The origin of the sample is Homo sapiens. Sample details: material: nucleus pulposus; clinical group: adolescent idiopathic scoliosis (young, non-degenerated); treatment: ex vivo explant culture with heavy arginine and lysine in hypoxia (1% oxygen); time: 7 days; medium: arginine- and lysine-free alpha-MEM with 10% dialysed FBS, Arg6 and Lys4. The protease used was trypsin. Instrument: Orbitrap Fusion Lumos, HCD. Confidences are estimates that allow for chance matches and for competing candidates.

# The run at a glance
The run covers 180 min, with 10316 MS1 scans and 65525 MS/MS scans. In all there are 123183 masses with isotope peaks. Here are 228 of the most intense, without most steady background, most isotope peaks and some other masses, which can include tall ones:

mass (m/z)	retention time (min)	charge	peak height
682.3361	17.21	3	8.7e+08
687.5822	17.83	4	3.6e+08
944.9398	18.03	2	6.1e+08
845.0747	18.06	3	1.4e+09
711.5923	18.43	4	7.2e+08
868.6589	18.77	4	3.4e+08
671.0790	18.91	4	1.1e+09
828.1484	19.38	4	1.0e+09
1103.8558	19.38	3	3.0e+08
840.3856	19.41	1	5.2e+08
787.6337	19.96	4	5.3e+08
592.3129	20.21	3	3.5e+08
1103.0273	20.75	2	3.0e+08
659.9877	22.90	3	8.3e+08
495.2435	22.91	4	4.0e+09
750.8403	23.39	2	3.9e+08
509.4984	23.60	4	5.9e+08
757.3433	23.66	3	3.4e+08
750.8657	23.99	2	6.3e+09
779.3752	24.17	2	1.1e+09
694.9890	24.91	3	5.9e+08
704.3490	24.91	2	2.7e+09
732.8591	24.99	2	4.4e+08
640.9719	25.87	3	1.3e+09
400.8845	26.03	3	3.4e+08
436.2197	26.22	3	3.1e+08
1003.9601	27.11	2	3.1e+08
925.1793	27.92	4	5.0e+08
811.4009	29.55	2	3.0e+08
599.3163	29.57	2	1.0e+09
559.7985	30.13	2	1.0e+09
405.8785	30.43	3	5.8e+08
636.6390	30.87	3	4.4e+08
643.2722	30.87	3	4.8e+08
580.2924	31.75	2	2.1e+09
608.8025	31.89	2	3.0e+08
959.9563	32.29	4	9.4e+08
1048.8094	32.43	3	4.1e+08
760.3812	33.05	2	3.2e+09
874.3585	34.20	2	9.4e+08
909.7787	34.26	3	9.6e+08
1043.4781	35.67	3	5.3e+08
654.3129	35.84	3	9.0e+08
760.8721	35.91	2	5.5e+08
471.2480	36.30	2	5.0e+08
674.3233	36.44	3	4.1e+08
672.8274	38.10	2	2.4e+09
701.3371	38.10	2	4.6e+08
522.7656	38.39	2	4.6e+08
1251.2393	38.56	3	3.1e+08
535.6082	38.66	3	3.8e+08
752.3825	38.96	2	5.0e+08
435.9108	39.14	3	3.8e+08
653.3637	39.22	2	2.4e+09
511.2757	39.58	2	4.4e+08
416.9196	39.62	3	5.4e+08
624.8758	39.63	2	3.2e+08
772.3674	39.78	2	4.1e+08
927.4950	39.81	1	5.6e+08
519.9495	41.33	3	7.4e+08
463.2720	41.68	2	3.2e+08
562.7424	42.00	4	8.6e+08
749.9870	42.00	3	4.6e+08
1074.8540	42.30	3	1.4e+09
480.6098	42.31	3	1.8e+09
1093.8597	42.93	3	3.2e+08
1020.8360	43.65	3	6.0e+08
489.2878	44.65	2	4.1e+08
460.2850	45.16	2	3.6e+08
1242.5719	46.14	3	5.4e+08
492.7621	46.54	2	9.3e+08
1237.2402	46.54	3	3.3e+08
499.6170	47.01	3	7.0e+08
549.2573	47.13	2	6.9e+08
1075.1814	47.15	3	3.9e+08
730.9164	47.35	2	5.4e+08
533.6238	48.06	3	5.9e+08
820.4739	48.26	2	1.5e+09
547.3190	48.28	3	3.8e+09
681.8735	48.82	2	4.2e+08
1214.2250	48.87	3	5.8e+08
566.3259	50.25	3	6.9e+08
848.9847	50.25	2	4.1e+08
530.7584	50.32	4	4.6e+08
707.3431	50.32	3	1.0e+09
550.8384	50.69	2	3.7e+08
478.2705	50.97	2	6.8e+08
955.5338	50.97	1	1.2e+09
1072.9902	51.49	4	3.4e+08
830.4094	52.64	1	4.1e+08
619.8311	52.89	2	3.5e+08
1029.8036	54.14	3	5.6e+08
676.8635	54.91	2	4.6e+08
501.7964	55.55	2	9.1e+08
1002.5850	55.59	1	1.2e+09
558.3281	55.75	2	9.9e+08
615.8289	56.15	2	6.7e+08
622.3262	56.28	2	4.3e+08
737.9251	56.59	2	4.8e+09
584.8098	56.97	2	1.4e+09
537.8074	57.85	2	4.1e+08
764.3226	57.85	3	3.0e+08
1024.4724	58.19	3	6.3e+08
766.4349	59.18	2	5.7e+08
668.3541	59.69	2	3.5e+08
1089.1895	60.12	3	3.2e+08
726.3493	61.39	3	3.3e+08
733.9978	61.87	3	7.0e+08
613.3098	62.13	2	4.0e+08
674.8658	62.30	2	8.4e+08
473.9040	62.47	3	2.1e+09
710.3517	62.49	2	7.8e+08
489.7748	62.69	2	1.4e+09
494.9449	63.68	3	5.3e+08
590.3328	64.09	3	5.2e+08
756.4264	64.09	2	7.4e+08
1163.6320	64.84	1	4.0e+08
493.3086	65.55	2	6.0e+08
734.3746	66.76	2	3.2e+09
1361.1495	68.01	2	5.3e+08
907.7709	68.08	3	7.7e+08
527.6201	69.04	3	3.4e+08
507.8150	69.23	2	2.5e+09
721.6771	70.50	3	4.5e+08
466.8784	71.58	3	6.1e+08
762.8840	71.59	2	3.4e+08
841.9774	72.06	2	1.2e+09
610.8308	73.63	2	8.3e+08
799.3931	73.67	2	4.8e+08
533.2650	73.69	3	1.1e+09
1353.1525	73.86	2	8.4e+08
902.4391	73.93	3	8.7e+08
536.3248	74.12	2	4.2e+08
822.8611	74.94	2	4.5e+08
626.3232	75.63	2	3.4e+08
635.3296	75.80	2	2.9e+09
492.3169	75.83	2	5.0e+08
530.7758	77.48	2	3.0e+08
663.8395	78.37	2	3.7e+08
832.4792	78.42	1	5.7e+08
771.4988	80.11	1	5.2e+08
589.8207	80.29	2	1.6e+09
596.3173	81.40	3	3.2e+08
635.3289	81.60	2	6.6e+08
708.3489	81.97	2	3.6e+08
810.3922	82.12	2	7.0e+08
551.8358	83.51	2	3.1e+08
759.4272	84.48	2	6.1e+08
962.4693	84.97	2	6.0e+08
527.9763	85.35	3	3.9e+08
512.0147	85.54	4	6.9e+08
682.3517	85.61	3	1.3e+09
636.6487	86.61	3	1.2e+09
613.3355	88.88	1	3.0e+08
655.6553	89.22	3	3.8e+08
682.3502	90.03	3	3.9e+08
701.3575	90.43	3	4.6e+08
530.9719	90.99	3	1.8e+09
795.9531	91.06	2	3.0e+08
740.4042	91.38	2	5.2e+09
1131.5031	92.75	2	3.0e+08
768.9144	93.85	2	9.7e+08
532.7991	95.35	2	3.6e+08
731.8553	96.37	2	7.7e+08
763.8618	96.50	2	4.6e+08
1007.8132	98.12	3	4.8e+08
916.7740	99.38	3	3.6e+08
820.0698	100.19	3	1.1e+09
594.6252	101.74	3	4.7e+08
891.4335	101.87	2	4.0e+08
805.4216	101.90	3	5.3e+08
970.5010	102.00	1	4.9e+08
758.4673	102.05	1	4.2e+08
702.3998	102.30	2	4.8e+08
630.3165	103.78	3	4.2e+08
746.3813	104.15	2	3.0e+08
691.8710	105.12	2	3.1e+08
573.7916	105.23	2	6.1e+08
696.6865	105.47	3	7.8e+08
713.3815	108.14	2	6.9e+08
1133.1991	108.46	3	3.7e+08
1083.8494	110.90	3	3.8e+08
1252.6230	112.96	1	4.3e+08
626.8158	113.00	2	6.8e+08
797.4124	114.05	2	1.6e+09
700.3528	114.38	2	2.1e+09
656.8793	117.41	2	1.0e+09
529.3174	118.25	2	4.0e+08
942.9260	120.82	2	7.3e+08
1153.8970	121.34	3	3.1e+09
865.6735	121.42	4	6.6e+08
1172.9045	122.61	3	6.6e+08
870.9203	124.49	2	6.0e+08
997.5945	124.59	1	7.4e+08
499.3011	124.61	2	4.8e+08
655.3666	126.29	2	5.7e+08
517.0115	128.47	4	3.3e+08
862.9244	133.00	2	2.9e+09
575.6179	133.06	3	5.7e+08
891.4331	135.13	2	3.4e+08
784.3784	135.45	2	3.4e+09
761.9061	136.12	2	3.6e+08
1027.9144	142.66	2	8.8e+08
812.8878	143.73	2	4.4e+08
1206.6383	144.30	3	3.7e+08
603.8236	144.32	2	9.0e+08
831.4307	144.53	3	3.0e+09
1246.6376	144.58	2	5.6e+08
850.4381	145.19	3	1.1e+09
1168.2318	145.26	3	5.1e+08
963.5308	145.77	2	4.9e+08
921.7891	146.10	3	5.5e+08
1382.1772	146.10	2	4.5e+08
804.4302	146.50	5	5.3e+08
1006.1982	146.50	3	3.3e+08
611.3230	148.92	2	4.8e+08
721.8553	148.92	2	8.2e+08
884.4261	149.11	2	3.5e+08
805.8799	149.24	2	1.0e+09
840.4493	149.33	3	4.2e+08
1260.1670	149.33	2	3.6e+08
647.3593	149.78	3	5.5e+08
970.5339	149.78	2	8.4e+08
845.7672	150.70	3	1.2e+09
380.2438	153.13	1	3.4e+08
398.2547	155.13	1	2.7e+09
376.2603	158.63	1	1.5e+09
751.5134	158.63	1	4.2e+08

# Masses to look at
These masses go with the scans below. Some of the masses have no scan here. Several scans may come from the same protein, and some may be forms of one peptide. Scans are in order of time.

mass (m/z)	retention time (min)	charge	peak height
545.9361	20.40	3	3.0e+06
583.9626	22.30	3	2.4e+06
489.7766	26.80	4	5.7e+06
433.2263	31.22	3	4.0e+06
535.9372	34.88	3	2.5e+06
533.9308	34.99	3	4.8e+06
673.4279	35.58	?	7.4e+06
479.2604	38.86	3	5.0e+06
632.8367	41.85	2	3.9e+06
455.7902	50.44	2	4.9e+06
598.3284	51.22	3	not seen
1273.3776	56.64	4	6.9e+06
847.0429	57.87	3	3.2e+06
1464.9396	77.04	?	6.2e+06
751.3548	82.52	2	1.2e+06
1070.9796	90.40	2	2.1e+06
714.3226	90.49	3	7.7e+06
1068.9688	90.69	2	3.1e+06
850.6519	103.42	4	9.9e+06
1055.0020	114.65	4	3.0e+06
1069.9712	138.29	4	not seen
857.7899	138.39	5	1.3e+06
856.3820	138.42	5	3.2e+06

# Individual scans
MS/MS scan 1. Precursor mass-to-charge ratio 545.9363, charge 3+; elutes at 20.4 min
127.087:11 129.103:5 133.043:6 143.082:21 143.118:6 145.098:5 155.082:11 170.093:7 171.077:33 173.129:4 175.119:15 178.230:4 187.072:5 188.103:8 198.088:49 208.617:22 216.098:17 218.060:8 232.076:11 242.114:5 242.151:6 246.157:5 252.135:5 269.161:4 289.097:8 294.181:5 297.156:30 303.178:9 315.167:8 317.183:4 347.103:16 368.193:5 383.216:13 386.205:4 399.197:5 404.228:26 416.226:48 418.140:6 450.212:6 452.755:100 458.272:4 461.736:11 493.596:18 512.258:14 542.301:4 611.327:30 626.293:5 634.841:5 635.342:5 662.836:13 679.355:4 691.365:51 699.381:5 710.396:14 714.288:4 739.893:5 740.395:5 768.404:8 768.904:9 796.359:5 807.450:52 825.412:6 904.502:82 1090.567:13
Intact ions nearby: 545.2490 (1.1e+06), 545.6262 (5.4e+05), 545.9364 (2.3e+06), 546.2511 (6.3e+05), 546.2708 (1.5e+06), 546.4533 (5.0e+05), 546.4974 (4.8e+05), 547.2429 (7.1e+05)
Annotation: 133.043 imm(C(cam)), 175.119 y1, 187.072 GE internal, 188.103 a2, 198.088 b2-H2O, 216.098 b2, 218.060 C(cam)G internal, 232.076 AC(cam) internal, 246.157 y2, 289.097 AC(cam)G internal, 294.181 PPV internal, 297.156 b3-H2O, 315.167 b3, 347.103 C(cam)GE internal, 368.193 b4-H2O, 383.216 y3, 386.205 b4, 404.228 y7++, 418.140 AC(cam)GE internal, 452.755 y8++, 512.258 y4, 611.327 y5, 710.396 y6, 714.288 b7-H2O, 807.450 y7, 904.502 y8, 1090.567 y10
Rank 1: (cam)-GTVAC(cam)GEPPVVEHAR
How sure: 70%
Source protein: Aggrecan core protein (ACAN, P16112), if the peptide is right

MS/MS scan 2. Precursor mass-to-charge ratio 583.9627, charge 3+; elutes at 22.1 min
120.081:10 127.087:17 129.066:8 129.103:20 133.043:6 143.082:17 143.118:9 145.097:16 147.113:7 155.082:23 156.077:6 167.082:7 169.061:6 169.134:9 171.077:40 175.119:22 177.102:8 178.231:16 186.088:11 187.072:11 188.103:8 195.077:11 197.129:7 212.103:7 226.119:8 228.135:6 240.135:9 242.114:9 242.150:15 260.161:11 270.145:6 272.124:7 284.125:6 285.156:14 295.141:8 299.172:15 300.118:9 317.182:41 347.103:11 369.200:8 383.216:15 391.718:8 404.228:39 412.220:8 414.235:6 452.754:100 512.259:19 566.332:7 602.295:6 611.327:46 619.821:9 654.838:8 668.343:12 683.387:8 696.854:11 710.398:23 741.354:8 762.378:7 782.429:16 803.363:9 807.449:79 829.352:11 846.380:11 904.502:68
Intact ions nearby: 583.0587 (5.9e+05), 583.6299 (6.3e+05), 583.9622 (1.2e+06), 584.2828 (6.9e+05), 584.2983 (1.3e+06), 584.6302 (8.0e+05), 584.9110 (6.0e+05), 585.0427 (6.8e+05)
Annotation: 133.043 imm(C(cam)), 169.061 GE-H2O internal, 169.134 PV-CO internal, 175.119 y1, 187.072 GE internal, 197.129 PV internal, 212.103 b2-NH3, 284.125 GEP internal, 347.103 C(cam)GE internal, 383.216 y3, 404.228 y7++, 412.220 b4-NH3, 452.754 y8++, 512.259 y4, 611.327 y5, 619.821 b12++, 710.398 y6, 807.449 y7, 829.352 b8-NH3, 846.380 b8, 904.502 y8
Rank 1: (carb)-KGTVAC(cam)GEPPVVEHAR
How sure: 35%
Source protein: Aggrecan core protein (ACAN, P16112), if the peptide is right

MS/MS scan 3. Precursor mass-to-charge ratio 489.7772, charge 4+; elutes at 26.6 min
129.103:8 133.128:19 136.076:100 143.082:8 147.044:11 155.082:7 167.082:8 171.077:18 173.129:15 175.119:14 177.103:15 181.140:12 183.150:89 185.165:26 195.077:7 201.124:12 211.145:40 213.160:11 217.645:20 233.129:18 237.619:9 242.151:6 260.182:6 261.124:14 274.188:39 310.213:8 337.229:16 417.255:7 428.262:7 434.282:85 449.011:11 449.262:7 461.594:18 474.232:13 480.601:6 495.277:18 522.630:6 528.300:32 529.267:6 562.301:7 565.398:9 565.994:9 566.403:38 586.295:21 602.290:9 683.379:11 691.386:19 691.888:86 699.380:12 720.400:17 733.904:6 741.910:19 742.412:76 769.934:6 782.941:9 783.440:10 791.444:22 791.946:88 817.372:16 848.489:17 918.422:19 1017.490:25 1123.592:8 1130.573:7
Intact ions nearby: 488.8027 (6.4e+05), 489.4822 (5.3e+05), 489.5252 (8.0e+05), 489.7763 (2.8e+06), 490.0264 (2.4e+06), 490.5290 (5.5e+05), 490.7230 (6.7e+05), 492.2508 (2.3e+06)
Annotation: 136.076 imm(Y), 155.082 PG internal, 173.129 VT-CO internal, 181.140 y1, 183.150 PI-CO internal, 185.165 IV-CO internal, 201.124 VT internal, 211.145 PI internal, 213.160 IV internal, 217.645 y4++, 233.129 a2, 260.182 PR(+6) internal, 261.124 b2, 310.213 PIV internal, 337.229 y3, 417.255 b7++, 434.282 y4, 449.011 y17++++, 449.262 y17++++ iso1, 461.594 y13+++, 495.277 y14+++, 528.300 y15+++, 562.301 y11++, 565.994 y16+++, 566.403 y5, 683.379 y13-NH3++, 691.888 y13++, 733.904 y14-NH3++, 742.412 y14++, 782.941 y15-H2O++, 783.440 y15-NH3++, 791.946 y15++, 848.489 y16++, 1123.592 y11
Rank 1: YPIVTPR(+6)PAC(cam)GGDK(+4)PGVR(+6)
How sure: 99%
Source protein: Aggrecan core protein (ACAN, P16112)

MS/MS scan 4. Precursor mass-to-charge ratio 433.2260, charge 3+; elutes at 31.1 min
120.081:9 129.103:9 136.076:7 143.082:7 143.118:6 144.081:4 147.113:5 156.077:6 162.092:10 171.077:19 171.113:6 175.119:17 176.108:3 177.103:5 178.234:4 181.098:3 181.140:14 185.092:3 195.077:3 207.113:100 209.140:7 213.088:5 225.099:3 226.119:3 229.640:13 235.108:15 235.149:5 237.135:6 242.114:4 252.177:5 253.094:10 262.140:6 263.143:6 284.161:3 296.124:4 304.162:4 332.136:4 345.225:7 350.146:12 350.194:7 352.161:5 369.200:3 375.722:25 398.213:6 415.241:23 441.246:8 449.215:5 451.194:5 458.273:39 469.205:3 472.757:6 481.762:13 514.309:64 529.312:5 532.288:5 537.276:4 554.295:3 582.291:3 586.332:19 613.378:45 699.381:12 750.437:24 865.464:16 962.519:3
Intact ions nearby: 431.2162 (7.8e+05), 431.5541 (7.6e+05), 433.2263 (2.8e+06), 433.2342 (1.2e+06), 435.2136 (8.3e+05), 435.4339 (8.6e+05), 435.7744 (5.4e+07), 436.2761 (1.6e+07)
Annotation: 120.081 imm(F), 136.076 imm(Y), 181.140 y1, 185.092 PD-CO internal, 207.113 a2, 209.140 HV-CO internal, 213.088 PD internal, 225.099 DH-CO internal, 235.108 b2, 235.149 y2-NH3, 237.135 HV internal, 252.177 y2, 253.094 DH internal, 350.146 PDH internal, 352.161 DHV internal, 375.722 y6++, 398.213 y3-NH3, 415.241 y3, 449.215 PDHV internal, 451.194 TPDH internal, 472.757 y8-H2O++, 481.762 y8++, 514.309 y4, 532.288 y9++, 613.378 y5, 750.437 y6, 865.464 y7, 962.519 y8
Rank 1: SFTPDHVVYAR(+6)
How sure: 99%
Source protein: Caveolae-associated protein 1 (CAVIN1, Q6NZI2)

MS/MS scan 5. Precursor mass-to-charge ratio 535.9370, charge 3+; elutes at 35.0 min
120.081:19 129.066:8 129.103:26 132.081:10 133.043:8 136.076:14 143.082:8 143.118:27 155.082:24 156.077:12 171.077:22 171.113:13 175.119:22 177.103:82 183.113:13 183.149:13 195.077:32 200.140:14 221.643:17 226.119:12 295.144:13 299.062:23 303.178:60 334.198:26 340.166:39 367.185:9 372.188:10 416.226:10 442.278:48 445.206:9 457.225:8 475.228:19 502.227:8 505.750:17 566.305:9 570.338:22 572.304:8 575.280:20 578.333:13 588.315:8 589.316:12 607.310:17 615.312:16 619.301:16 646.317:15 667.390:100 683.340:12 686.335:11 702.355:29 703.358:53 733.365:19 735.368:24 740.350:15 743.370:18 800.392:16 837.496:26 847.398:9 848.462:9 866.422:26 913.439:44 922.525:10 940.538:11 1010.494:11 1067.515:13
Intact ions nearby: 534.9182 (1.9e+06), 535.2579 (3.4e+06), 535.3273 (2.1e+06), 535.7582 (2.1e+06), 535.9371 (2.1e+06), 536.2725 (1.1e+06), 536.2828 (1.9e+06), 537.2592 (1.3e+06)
Annotation: 133.043 imm(C(cam)), 200.140 a2, 607.310 y5, 735.368 y6, 740.350 b6-H2O, 848.462 y7
Rank 1: QVC(cam)EQLIQSHMAR(+6)
How sure: 50%
Source protein: Collagen alpha-1(XIV) chain (COL14A1, Q05707), if the peptide is right

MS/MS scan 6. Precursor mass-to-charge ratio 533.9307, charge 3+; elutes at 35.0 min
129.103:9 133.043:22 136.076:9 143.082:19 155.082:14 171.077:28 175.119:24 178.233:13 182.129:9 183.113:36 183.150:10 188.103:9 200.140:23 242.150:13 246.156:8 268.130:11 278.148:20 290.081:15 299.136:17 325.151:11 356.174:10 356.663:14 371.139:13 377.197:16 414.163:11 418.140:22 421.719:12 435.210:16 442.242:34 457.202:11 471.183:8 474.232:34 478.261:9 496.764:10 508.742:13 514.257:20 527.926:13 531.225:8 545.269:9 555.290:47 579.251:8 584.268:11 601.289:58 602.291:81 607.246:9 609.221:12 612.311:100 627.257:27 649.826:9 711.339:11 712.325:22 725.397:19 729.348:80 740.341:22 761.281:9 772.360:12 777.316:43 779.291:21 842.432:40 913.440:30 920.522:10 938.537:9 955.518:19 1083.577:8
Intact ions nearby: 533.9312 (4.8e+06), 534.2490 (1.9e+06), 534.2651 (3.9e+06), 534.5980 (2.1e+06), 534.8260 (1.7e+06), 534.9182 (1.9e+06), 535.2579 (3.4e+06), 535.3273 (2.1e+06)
Annotation: 133.043 imm(C(cam)), 175.119 y1, 200.140 a2, 246.156 y2, 356.174 y6-H2O++, 356.663 y6-NH3++, 371.139 b3-NH3, 377.197 y3, 418.140 C(cam)EQ internal, 421.719 y7++, 478.261 y8++, 514.257 y4, 527.926 precursor-H2O+++, 531.225 C(cam)EQL internal, 584.268 y5-NH3, 601.289 y5, 627.257 b5-H2O, 711.339 y6-H2O, 712.325 y6-NH3, 729.348 y6, 740.341 b6-H2O, 842.432 y7, 955.518 y8, 1083.577 y9
Rank 1: QVC(cam)EQLIQSHMAR
How sure: 99%
Source protein: Collagen alpha-1(XIV) chain (COL14A1, Q05707)

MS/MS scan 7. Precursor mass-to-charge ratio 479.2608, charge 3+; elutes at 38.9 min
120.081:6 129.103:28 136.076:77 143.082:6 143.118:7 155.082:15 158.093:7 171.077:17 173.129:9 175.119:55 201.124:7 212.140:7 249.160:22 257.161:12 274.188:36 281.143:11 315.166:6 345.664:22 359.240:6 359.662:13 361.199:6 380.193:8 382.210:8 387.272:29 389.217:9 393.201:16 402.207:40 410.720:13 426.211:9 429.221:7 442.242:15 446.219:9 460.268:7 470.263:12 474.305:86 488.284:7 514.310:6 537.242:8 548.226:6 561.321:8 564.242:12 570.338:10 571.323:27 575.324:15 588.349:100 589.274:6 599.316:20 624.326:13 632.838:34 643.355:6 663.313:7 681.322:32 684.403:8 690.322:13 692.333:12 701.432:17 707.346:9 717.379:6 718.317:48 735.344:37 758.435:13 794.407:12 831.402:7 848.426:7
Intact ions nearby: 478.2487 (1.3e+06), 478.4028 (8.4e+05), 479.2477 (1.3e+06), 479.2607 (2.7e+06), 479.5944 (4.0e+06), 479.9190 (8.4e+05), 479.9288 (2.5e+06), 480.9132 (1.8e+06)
Annotation: 136.076 imm(Y), 158.093 y1-NH3, 173.129 SL-CO internal, 175.119 y1, 201.124 SL internal, 257.161 y2-NH3, 274.188 y2, 315.166 INS internal, 359.662 b5-NH3++, 387.272 y3, 426.211 b3-NH3, 474.305 y4, 564.242 DRYE internal, 570.338 y5-H2O, 571.323 y5-NH3, 575.324 y9++, 588.349 y5, 589.274 b4-NH3, 624.326 y10-NH3++, 632.838 y10++, 684.403 y6-NH3, 701.432 y6, 707.346 a5, 718.317 b5-NH3, 735.344 b5, 831.402 b6-NH3, 848.426 b6
Rank 1: (carb)-KDRYEINSLVR
How sure: 85%
Lower-ranked matches: K(carb)DRYEINSLVR (confidence 5%)
Same sequence; the site is what is uncertain.
Source protein: Aggrecan core protein (ACAN, P16112)

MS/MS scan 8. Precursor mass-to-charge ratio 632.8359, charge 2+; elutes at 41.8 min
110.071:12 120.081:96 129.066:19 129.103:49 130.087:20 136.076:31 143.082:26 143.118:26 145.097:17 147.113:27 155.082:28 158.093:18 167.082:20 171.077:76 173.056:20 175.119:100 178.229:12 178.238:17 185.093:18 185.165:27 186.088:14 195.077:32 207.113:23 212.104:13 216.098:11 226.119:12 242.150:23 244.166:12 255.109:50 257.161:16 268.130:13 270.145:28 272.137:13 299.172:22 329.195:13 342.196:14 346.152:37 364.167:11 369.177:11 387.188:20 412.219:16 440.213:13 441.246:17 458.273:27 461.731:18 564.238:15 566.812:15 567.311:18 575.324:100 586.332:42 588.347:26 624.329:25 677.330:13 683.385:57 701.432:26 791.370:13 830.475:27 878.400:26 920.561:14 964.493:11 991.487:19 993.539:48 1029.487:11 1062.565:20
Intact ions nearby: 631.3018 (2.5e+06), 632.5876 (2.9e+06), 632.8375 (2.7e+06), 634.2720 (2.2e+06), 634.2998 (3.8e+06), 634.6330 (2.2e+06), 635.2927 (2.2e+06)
Relative to scan 7, this peptide measures about 171.10 Da lighter. Recurring here: scan 7's y1, y5, y6 and y9++. Moved by the same mass: that scan's b5 to 564.238 (b4 here), b6 to 677.330 (b5 here).
Annotation: 136.076 imm(Y), 158.093 y1-NH3, 175.119 y1, 255.109 b2-NH3, 257.161 y2-NH3, 272.137 b2, 387.188 b6-H2O++, 564.238 b4, 566.812 y9-NH3++, 567.311 y9-NH3++ iso1, 575.324 y9++, 588.347 y5, 624.329 precursor-NH3++, 677.330 b5, 701.432 y6, 791.370 b6, 830.475 y7, 878.400 b7, 991.487 b8, 993.539 y8
Rank 1: DRYEINSLVR
How sure: 99%
Source protein: Aggrecan core protein (ACAN, P16112)

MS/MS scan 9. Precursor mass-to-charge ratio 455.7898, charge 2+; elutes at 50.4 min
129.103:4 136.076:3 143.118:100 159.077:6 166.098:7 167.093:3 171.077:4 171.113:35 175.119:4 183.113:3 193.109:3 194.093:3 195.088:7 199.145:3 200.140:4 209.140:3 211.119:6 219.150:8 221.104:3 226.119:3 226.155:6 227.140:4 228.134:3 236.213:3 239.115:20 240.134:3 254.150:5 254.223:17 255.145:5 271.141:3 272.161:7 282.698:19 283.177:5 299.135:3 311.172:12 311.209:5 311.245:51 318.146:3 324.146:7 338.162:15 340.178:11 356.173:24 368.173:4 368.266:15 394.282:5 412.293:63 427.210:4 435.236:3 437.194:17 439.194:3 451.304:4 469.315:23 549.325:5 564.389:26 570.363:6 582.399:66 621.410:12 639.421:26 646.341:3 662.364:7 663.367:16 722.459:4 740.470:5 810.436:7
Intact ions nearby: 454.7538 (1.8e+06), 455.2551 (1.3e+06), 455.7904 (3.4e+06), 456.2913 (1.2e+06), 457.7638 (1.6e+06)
Annotation: 143.118 a2, 159.077 TG internal, 171.113 b2, 226.155 y4-H2O++, 254.150 b3-H2O, 272.161 b3, 282.698 y5-H2O++, 311.172 b4-H2O, 311.209 y6-H2O++, 451.304 y4-H2O, 469.315 y4, 564.389 y5-H2O, 582.399 y5, 621.410 y6-H2O, 639.421 y6, 722.459 y7-H2O, 740.470 y7
Rank 1: GLTGIK(+4)GEK(+4)
How sure: 85%
Source protein: Collagen alpha-1(XIV) chain (COL14A1, Q05707)

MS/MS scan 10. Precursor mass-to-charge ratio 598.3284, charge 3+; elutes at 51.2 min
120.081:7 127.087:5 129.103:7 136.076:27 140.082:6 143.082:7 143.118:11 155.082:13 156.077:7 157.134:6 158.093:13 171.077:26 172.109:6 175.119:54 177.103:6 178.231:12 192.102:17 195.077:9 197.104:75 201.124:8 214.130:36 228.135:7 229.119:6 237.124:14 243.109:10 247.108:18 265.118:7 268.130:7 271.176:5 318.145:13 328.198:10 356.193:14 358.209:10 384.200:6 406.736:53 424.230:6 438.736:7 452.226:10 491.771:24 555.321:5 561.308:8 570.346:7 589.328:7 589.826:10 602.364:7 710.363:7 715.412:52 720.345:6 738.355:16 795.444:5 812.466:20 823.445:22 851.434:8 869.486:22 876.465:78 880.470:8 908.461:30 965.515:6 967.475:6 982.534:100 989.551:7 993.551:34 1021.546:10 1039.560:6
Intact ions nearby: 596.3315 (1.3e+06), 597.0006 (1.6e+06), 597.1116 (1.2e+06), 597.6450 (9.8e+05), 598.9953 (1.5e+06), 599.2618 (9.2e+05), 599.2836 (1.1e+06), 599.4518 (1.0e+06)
Annotation: 136.076 imm(Y), 237.124 a2, 247.108 b2-H2O, 265.118 b2, 318.145 b3-H2O, 438.736 y8++, 555.321 y5, 876.465 y8, 989.551 y9
Rank 1: YTAILNQIPSHSSSIR(+6)
How sure: 65%
Source protein: Collagen alpha-1(XIV) chain (COL14A1, Q05707), if the peptide is right

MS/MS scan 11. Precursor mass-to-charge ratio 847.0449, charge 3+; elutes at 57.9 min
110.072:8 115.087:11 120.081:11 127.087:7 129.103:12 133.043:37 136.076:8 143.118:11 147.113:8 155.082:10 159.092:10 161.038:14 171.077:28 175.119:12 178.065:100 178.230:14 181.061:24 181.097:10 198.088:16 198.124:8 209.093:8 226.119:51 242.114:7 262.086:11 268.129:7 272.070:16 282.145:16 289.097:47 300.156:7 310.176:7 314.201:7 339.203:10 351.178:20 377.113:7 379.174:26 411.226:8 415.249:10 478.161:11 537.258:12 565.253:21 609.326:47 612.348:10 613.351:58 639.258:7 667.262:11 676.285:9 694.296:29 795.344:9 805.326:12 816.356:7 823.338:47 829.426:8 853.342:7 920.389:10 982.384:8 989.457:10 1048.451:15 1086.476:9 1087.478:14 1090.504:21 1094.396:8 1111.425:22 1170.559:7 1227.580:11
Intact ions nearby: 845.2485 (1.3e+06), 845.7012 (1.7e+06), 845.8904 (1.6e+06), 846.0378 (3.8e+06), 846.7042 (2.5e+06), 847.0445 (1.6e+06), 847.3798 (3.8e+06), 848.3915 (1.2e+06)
Annotation: 110.072 imm(H), 133.043 a1, 136.076 imm(Y), 159.092 imm(W), 242.114 PSG internal, 272.070 b2-NH3, 282.145 PTT-H2O internal, 289.097 b2, 300.156 PTT internal, 314.201 y2, 339.203 PQI internal, 377.113 C(cam)TD internal, 379.174 PSGH internal, 415.249 y3, 478.161 TC(cam)TD internal, 565.253 PSGHW internal, 613.351 y5, 667.262 b6, 694.296 PSGHWE internal, 829.426 y7, 853.342 b7, 982.384 b8, 989.457 y8, 1090.504 y9, 1094.396 b9-NH3, 1111.425 b9
Rank 1: C(cam)QPSGHWEEPQITC(cam)TDPTTYK(+4)
How sure: 99%
Source protein: Aggrecan core protein (ACAN, P16112)

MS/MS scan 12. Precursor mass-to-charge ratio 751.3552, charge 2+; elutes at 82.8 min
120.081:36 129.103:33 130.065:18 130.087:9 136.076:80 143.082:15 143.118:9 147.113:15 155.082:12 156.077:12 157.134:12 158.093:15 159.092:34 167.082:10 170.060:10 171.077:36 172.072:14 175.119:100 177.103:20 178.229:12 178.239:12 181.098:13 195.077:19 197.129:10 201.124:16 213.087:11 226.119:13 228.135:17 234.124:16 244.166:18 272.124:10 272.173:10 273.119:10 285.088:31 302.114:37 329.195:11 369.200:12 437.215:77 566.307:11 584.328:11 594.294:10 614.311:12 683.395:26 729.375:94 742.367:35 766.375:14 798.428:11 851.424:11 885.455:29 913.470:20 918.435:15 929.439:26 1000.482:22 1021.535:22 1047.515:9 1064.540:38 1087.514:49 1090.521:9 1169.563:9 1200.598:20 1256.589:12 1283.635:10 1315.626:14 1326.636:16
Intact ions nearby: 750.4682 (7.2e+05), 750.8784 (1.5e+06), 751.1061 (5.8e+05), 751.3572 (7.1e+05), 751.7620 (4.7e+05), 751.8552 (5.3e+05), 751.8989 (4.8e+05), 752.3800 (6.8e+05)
Annotation: 120.081 imm(F), 159.092 imm(W), 302.114 b2, 584.328 y4, 683.395 y5, 798.428 y6, 885.455 y7, 1000.482 y8, 1087.514 y9, 1200.598 y10, 1315.626 y11
Rank 1: WDISDSDVQQFR(+6)
How sure: 99%
Source protein: Collagen alpha-1(XIV) chain (COL14A1, Q05707)

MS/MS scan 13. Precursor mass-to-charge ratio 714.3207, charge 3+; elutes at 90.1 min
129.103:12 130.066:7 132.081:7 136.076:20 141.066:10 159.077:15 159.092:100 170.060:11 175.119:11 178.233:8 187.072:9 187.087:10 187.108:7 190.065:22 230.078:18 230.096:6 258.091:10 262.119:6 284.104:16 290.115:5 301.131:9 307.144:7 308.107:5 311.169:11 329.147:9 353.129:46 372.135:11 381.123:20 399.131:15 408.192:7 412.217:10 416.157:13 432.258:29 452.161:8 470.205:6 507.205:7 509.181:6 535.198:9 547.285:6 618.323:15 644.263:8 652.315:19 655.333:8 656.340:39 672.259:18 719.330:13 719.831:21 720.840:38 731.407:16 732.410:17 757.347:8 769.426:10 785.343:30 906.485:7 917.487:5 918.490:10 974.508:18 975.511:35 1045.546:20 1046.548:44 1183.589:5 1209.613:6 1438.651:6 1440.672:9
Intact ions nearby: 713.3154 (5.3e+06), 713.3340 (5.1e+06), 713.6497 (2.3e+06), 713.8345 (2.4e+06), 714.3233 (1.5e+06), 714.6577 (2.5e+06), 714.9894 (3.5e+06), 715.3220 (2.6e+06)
Annotation: 136.076 imm(Y), 159.077 a2, 159.092 imm(W), 187.072 b2, 311.169 y2, 329.147 NDV internal, 372.135 PC(cam)N internal, 412.217 y3, 416.157 WND internal, 535.198 PC(cam)NY internal, 656.340 y5, 672.259 PC(cam)NYH internal, 720.840 y11++, 769.426 y6, 785.343 PC(cam)NYHL internal, 906.485 y7, 1183.589 y9, 1440.672 y11
Rank 1: GEWNDVPC(cam)NYHLPFTC(cam)K(+4)
How sure: 99%
Source protein: Aggrecan core protein (ACAN, P16112)

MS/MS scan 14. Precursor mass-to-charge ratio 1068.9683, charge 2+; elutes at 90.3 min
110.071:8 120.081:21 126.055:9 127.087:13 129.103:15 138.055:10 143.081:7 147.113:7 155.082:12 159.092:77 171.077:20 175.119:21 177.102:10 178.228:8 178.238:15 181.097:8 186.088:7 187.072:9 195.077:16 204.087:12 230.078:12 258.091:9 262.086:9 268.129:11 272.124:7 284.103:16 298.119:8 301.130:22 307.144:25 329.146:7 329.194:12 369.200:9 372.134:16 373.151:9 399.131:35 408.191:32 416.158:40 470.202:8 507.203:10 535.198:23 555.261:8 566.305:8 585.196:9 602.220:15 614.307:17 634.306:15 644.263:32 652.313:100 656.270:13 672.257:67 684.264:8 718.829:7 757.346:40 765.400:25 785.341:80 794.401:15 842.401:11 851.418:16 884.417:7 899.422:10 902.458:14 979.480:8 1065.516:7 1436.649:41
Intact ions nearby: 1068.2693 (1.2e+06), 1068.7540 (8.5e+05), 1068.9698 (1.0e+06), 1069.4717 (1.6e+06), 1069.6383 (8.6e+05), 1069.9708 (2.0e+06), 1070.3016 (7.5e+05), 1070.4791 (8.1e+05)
Relative to scan 13, the neutral mass is about 4.02 Da lighter. Recurring here: that scan's b2. Moved by the same mass: that scan's y2 to 307.144, y3 to 408.191, y5 to 652.313, y6 to 765.400, y7 to 902.458.
Annotation: 110.071 imm(H), 120.081 imm(F), 129.103 y1-H2O, 147.113 y1, 159.092 imm(W), 187.072 b2, 307.144 y2, 329.146 NDV internal, 372.134 PC(cam)N internal, 373.151 b3, 408.191 y3, 416.158 WND internal, 535.198 PC(cam)NY internal, 555.261 y4, 585.196 b5-NH3, 602.220 b5, 634.306 y5-H2O, 652.313 y5, 672.257 PC(cam)NYH internal, 684.264 b6-NH3, 718.829 y11++, 765.400 y6, 785.341 PC(cam)NYHL internal, 902.458 y7, 1065.516 y8, 1436.649 y11
Rank 1: GEWNDVPC(cam)NYHLPFTC(cam)K
How sure: 99%
Source protein: Aggrecan core protein (ACAN, P16112)

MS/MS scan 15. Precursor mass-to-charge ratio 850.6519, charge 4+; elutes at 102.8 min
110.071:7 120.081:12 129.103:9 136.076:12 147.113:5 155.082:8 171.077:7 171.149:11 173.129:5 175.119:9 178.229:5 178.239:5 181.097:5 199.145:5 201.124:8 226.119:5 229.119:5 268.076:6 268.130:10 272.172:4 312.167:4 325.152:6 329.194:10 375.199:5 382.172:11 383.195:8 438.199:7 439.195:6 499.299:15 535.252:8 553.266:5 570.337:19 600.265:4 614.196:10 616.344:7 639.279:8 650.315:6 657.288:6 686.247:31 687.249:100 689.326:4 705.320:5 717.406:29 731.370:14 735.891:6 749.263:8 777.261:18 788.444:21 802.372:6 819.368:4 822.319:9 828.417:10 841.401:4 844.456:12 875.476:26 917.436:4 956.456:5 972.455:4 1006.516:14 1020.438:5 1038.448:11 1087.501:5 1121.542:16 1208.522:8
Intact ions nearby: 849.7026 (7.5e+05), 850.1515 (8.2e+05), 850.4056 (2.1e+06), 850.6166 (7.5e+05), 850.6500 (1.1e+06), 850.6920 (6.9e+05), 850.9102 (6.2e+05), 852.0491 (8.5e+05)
Annotation: nothing assigned
Rank 1: not identified

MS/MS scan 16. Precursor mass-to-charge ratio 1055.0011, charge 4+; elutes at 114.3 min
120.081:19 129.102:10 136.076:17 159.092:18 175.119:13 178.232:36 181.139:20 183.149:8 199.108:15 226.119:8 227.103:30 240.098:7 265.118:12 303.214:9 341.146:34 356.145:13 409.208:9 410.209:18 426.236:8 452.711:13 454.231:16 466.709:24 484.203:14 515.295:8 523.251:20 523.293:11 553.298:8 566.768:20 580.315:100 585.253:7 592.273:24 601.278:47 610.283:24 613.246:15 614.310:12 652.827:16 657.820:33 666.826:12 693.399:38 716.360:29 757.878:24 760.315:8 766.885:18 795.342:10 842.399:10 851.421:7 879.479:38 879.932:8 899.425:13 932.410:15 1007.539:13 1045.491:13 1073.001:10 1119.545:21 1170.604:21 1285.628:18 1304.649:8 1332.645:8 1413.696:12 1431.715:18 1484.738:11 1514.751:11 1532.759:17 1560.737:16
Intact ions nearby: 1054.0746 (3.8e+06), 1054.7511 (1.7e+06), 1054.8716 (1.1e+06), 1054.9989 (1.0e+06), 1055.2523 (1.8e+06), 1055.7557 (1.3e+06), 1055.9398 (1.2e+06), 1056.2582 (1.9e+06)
Annotation: 120.081 imm(F), 136.076 imm(Y), 159.092 imm(W), 181.139 y1, 199.108 TP internal, 227.103 PE internal, 356.145 PEE internal, 410.209 y3, 466.709 b7++, 484.203 PEEQ internal, 523.251 b8++, 523.293 y4, 566.768 b9++, 580.315 y5, 601.278 b10-H2O++, 610.283 b10++, 613.246 PEEQE internal, 657.820 b11-H2O++, 666.826 b11++, 693.399 y6, 716.360 b12++, 757.878 b13-H2O++, 760.315 PEEQEF internal, 766.885 b13++, 879.479 y7, 879.932 b15++, 932.410 b7, 1007.539 y8, 1045.491 b8, 1073.001 b18++, 1170.604 y9, 1285.628 y10, 1304.649 a11, 1332.645 b11, 1413.696 y11, 1431.715 b12, 1514.751 b13-H2O, 1532.759 b13
Rank 1: C(cam)R(+6)EQQSHLSSIVTPEEQEFVNNNAQDYQWIGLNDR(+6)
How sure: 99%
Source protein: Aggrecan core protein (ACAN, P16112)

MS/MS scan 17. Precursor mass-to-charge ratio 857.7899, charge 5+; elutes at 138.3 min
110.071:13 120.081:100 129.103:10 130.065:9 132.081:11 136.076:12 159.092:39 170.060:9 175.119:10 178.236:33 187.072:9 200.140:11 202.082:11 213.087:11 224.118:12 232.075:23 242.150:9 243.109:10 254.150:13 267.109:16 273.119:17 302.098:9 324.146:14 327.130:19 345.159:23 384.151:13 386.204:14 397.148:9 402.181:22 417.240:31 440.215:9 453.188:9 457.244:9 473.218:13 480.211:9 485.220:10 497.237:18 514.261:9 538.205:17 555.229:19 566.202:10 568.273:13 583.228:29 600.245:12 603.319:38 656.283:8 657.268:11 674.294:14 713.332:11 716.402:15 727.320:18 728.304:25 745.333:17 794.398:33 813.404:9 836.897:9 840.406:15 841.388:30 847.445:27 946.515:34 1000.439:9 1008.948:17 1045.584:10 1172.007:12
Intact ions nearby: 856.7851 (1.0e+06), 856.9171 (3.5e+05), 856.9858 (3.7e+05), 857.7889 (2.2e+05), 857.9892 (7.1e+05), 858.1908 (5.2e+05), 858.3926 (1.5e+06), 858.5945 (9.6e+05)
Annotation: 110.071 imm(H), 120.081 imm(F), 132.081 y2-NH3++, 159.092 imm(W), 302.098 GED internal, 327.130 PDN internal, 397.148 SDGH internal, 417.240 y3, 453.188 WHE internal, 555.229 a5, 568.273 MIWH internal, 583.228 b5, 603.319 y4, 716.402 y5, 745.333 y12-NH3++, 847.445 y6, 946.515 y7, 1000.439 b16-NH3++, 1008.948 b16++, 1045.584 y8, 1172.007 b19++
Rank 1: WSDGHPMQFENWR(+6)PNQPDNFFAAGEDC(cam)VVMIWHEK(+4)
How sure: 90%
Source protein: Aggrecan core protein (ACAN, P16112)

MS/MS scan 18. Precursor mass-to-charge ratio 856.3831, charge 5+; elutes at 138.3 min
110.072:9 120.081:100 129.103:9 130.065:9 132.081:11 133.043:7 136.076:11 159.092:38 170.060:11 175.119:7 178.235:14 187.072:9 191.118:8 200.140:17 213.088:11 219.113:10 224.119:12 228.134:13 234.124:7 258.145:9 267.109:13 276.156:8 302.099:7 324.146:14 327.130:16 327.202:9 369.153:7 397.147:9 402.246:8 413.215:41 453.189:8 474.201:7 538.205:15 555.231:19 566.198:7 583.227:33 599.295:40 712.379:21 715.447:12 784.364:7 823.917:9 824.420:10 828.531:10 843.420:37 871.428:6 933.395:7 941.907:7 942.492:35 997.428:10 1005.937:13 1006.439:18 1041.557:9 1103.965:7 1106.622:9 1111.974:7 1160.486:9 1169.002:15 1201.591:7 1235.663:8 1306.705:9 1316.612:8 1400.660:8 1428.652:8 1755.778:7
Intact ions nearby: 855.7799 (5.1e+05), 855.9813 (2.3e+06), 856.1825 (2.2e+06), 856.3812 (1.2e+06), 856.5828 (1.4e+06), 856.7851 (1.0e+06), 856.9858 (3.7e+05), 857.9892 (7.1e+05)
Annotation: 110.072 imm(H), 120.081 imm(F), 129.103 y1-H2O, 133.043 imm(C(cam)), 159.092 imm(W), 187.072 GE internal, 191.118 FA-CO internal, 213.088 PD internal, 219.113 FA internal, 258.145 y2-H2O, 267.109 HE internal, 276.156 y2, 302.099 GED internal, 324.146 WH internal, 327.130 PDN internal, 397.147 SDGH internal, 413.215 y3, 453.189 WHE internal, 474.201 PDNF internal, 555.231 a5, 583.227 b5, 599.295 y4, 712.379 y5, 843.420 y6, 933.395 b15-NH3++, 941.907 b15++, 942.492 y7, 997.428 b16-NH3++, 1005.937 b16++, 1006.439 b16++ iso1, 1041.557 y8, 1111.974 b18++, 1160.486 b19-NH3++, 1169.002 b19++, 1201.591 y9, 1316.612 y10
Rank 1: WSDGHPMQFENWRPNQPDNFFAAGEDC(cam)VVMIWHEK isolated at M+3
How sure: 90%
Source protein: Aggrecan core protein (ACAN, P16112)

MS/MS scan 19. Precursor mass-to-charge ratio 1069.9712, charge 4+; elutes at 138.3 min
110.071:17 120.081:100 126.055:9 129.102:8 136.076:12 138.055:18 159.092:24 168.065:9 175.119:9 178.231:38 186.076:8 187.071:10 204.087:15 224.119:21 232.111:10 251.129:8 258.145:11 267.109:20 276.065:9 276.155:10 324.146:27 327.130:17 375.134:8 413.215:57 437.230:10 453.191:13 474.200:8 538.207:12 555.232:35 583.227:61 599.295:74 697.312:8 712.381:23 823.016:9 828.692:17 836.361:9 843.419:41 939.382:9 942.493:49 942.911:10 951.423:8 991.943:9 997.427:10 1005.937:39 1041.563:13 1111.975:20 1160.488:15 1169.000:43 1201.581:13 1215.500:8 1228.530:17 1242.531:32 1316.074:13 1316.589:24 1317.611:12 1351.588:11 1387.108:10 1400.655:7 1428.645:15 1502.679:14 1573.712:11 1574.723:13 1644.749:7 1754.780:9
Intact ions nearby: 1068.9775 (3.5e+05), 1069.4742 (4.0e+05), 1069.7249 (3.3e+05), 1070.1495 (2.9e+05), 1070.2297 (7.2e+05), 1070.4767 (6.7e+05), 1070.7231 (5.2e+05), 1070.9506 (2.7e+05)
Annotation: 110.071 imm(H), 120.081 imm(F), 129.102 y1-H2O, 159.092 imm(W), 187.071 GE internal, 258.145 y2-H2O, 267.109 HE internal, 276.065 DC(cam) internal, 276.155 y2, 324.146 WH internal, 327.130 PDN internal, 375.134 DC(cam)V internal, 413.215 y3, 437.230 IWH internal, 453.191 WHE internal, 474.200 PDNF internal, 555.232 a5, 583.227 b5, 599.295 y4, 712.381 y5, 828.692 b20+++, 836.361 b13++, 843.419 y6, 939.382 b8, 942.493 y7, 997.427 b16-NH3++, 1005.937 b16++, 1041.563 y8, 1111.975 b18++, 1160.488 b19-NH3++, 1169.000 b19++, 1201.581 y9, 1215.500 b10, 1242.531 b20++, 1316.074 b21++, 1351.588 b22++, 1387.108 b23++, 1428.645 y11-NH3, 1502.679 y12, 1573.712 y13, 1574.723 y13 iso1, 1644.749 y14
Rank 1: WSDGHPMQFENWRPNQPDNFFAAGEDC(cam)VVMIWHEK isolated at M+2
How sure: 99%
Source protein: Aggrecan core protein (ACAN, P16112)

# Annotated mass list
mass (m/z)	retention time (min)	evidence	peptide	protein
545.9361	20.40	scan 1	(cam)-GTVAC(cam)GEPPVVEHAR (uncertain)	ACAN, if the peptide is right
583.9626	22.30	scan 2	(carb)-KGTVAC(cam)GEPPVVEHAR (only a guess)	ACAN, if the peptide is right
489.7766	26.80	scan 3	YPIVTPR(+6)PAC(cam)GGDK(+4)PGVR(+6)	ACAN
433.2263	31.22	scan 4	SFTPDHVVYAR(+6)	CAVIN1
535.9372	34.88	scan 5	QVC(cam)EQLIQSHMAR(+6) (only a guess)	COL14A1, if the peptide is right
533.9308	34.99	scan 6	QVC(cam)EQLIQSHMAR	COL14A1
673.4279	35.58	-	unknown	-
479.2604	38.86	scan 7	(carb)-KDRYEINSLVR (site uncertain)	ACAN
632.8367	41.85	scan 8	DRYEINSLVR	ACAN
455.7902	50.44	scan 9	GLTGIK(+4)GEK(+4)	COL14A1
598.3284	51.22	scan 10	YTAILNQIPSHSSSIR(+6) (uncertain)	COL14A1, if the peptide is right
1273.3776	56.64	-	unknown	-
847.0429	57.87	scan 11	C(cam)QPSGHWEEPQITC(cam)TDPTTYK(+4)	ACAN
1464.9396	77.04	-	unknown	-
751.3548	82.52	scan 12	WDISDSDVQQFR(+6)	COL14A1
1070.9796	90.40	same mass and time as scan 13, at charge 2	GEWNDVPC(cam)NYHLPFTC(cam)K(+4)	ACAN
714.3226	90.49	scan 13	GEWNDVPC(cam)NYHLPFTC(cam)K(+4)	ACAN
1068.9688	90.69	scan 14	GEWNDVPC(cam)NYHLPFTC(cam)K	ACAN
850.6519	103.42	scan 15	unknown	-
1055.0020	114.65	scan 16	C(cam)R(+6)EQQSHLSSIVTPEEQEFVNNNAQDYQWIGLNDR(+6)	ACAN
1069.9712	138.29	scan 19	WSDGHPMQFENWRPNQPDNFFAAGEDC(cam)VVMIWHEK isolated at M+2	ACAN
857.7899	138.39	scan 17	WSDGHPMQFENWR(+6)PNQPDNFFAAGEDC(cam)VVMIWHEK(+4)	ACAN
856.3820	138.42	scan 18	WSDGHPMQFENWRPNQPDNFFAAGEDC(cam)VVMIWHEK isolated at M+3	ACAN

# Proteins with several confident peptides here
- Scans 3, 7, 8, 11, 13, 14, 16, 17, 18 and 19: 7 peptides of Aggrecan core protein (ACAN, P16112). These scans cover residues 634-651, 2348-2382, 2390-2441, 2463-2473 and 2490-2510 of its 2530 residues. Scans 1 and 2 may belong here too.
- Scans 6, 9 and 12: 3 peptides of Collagen alpha-1(XIV) chain (COL14A1, Q05707). These scans cover residues 755-766, 1622-1634 and 1693-1701 of its 1796 residues. Scans 5 and 10 may belong here too.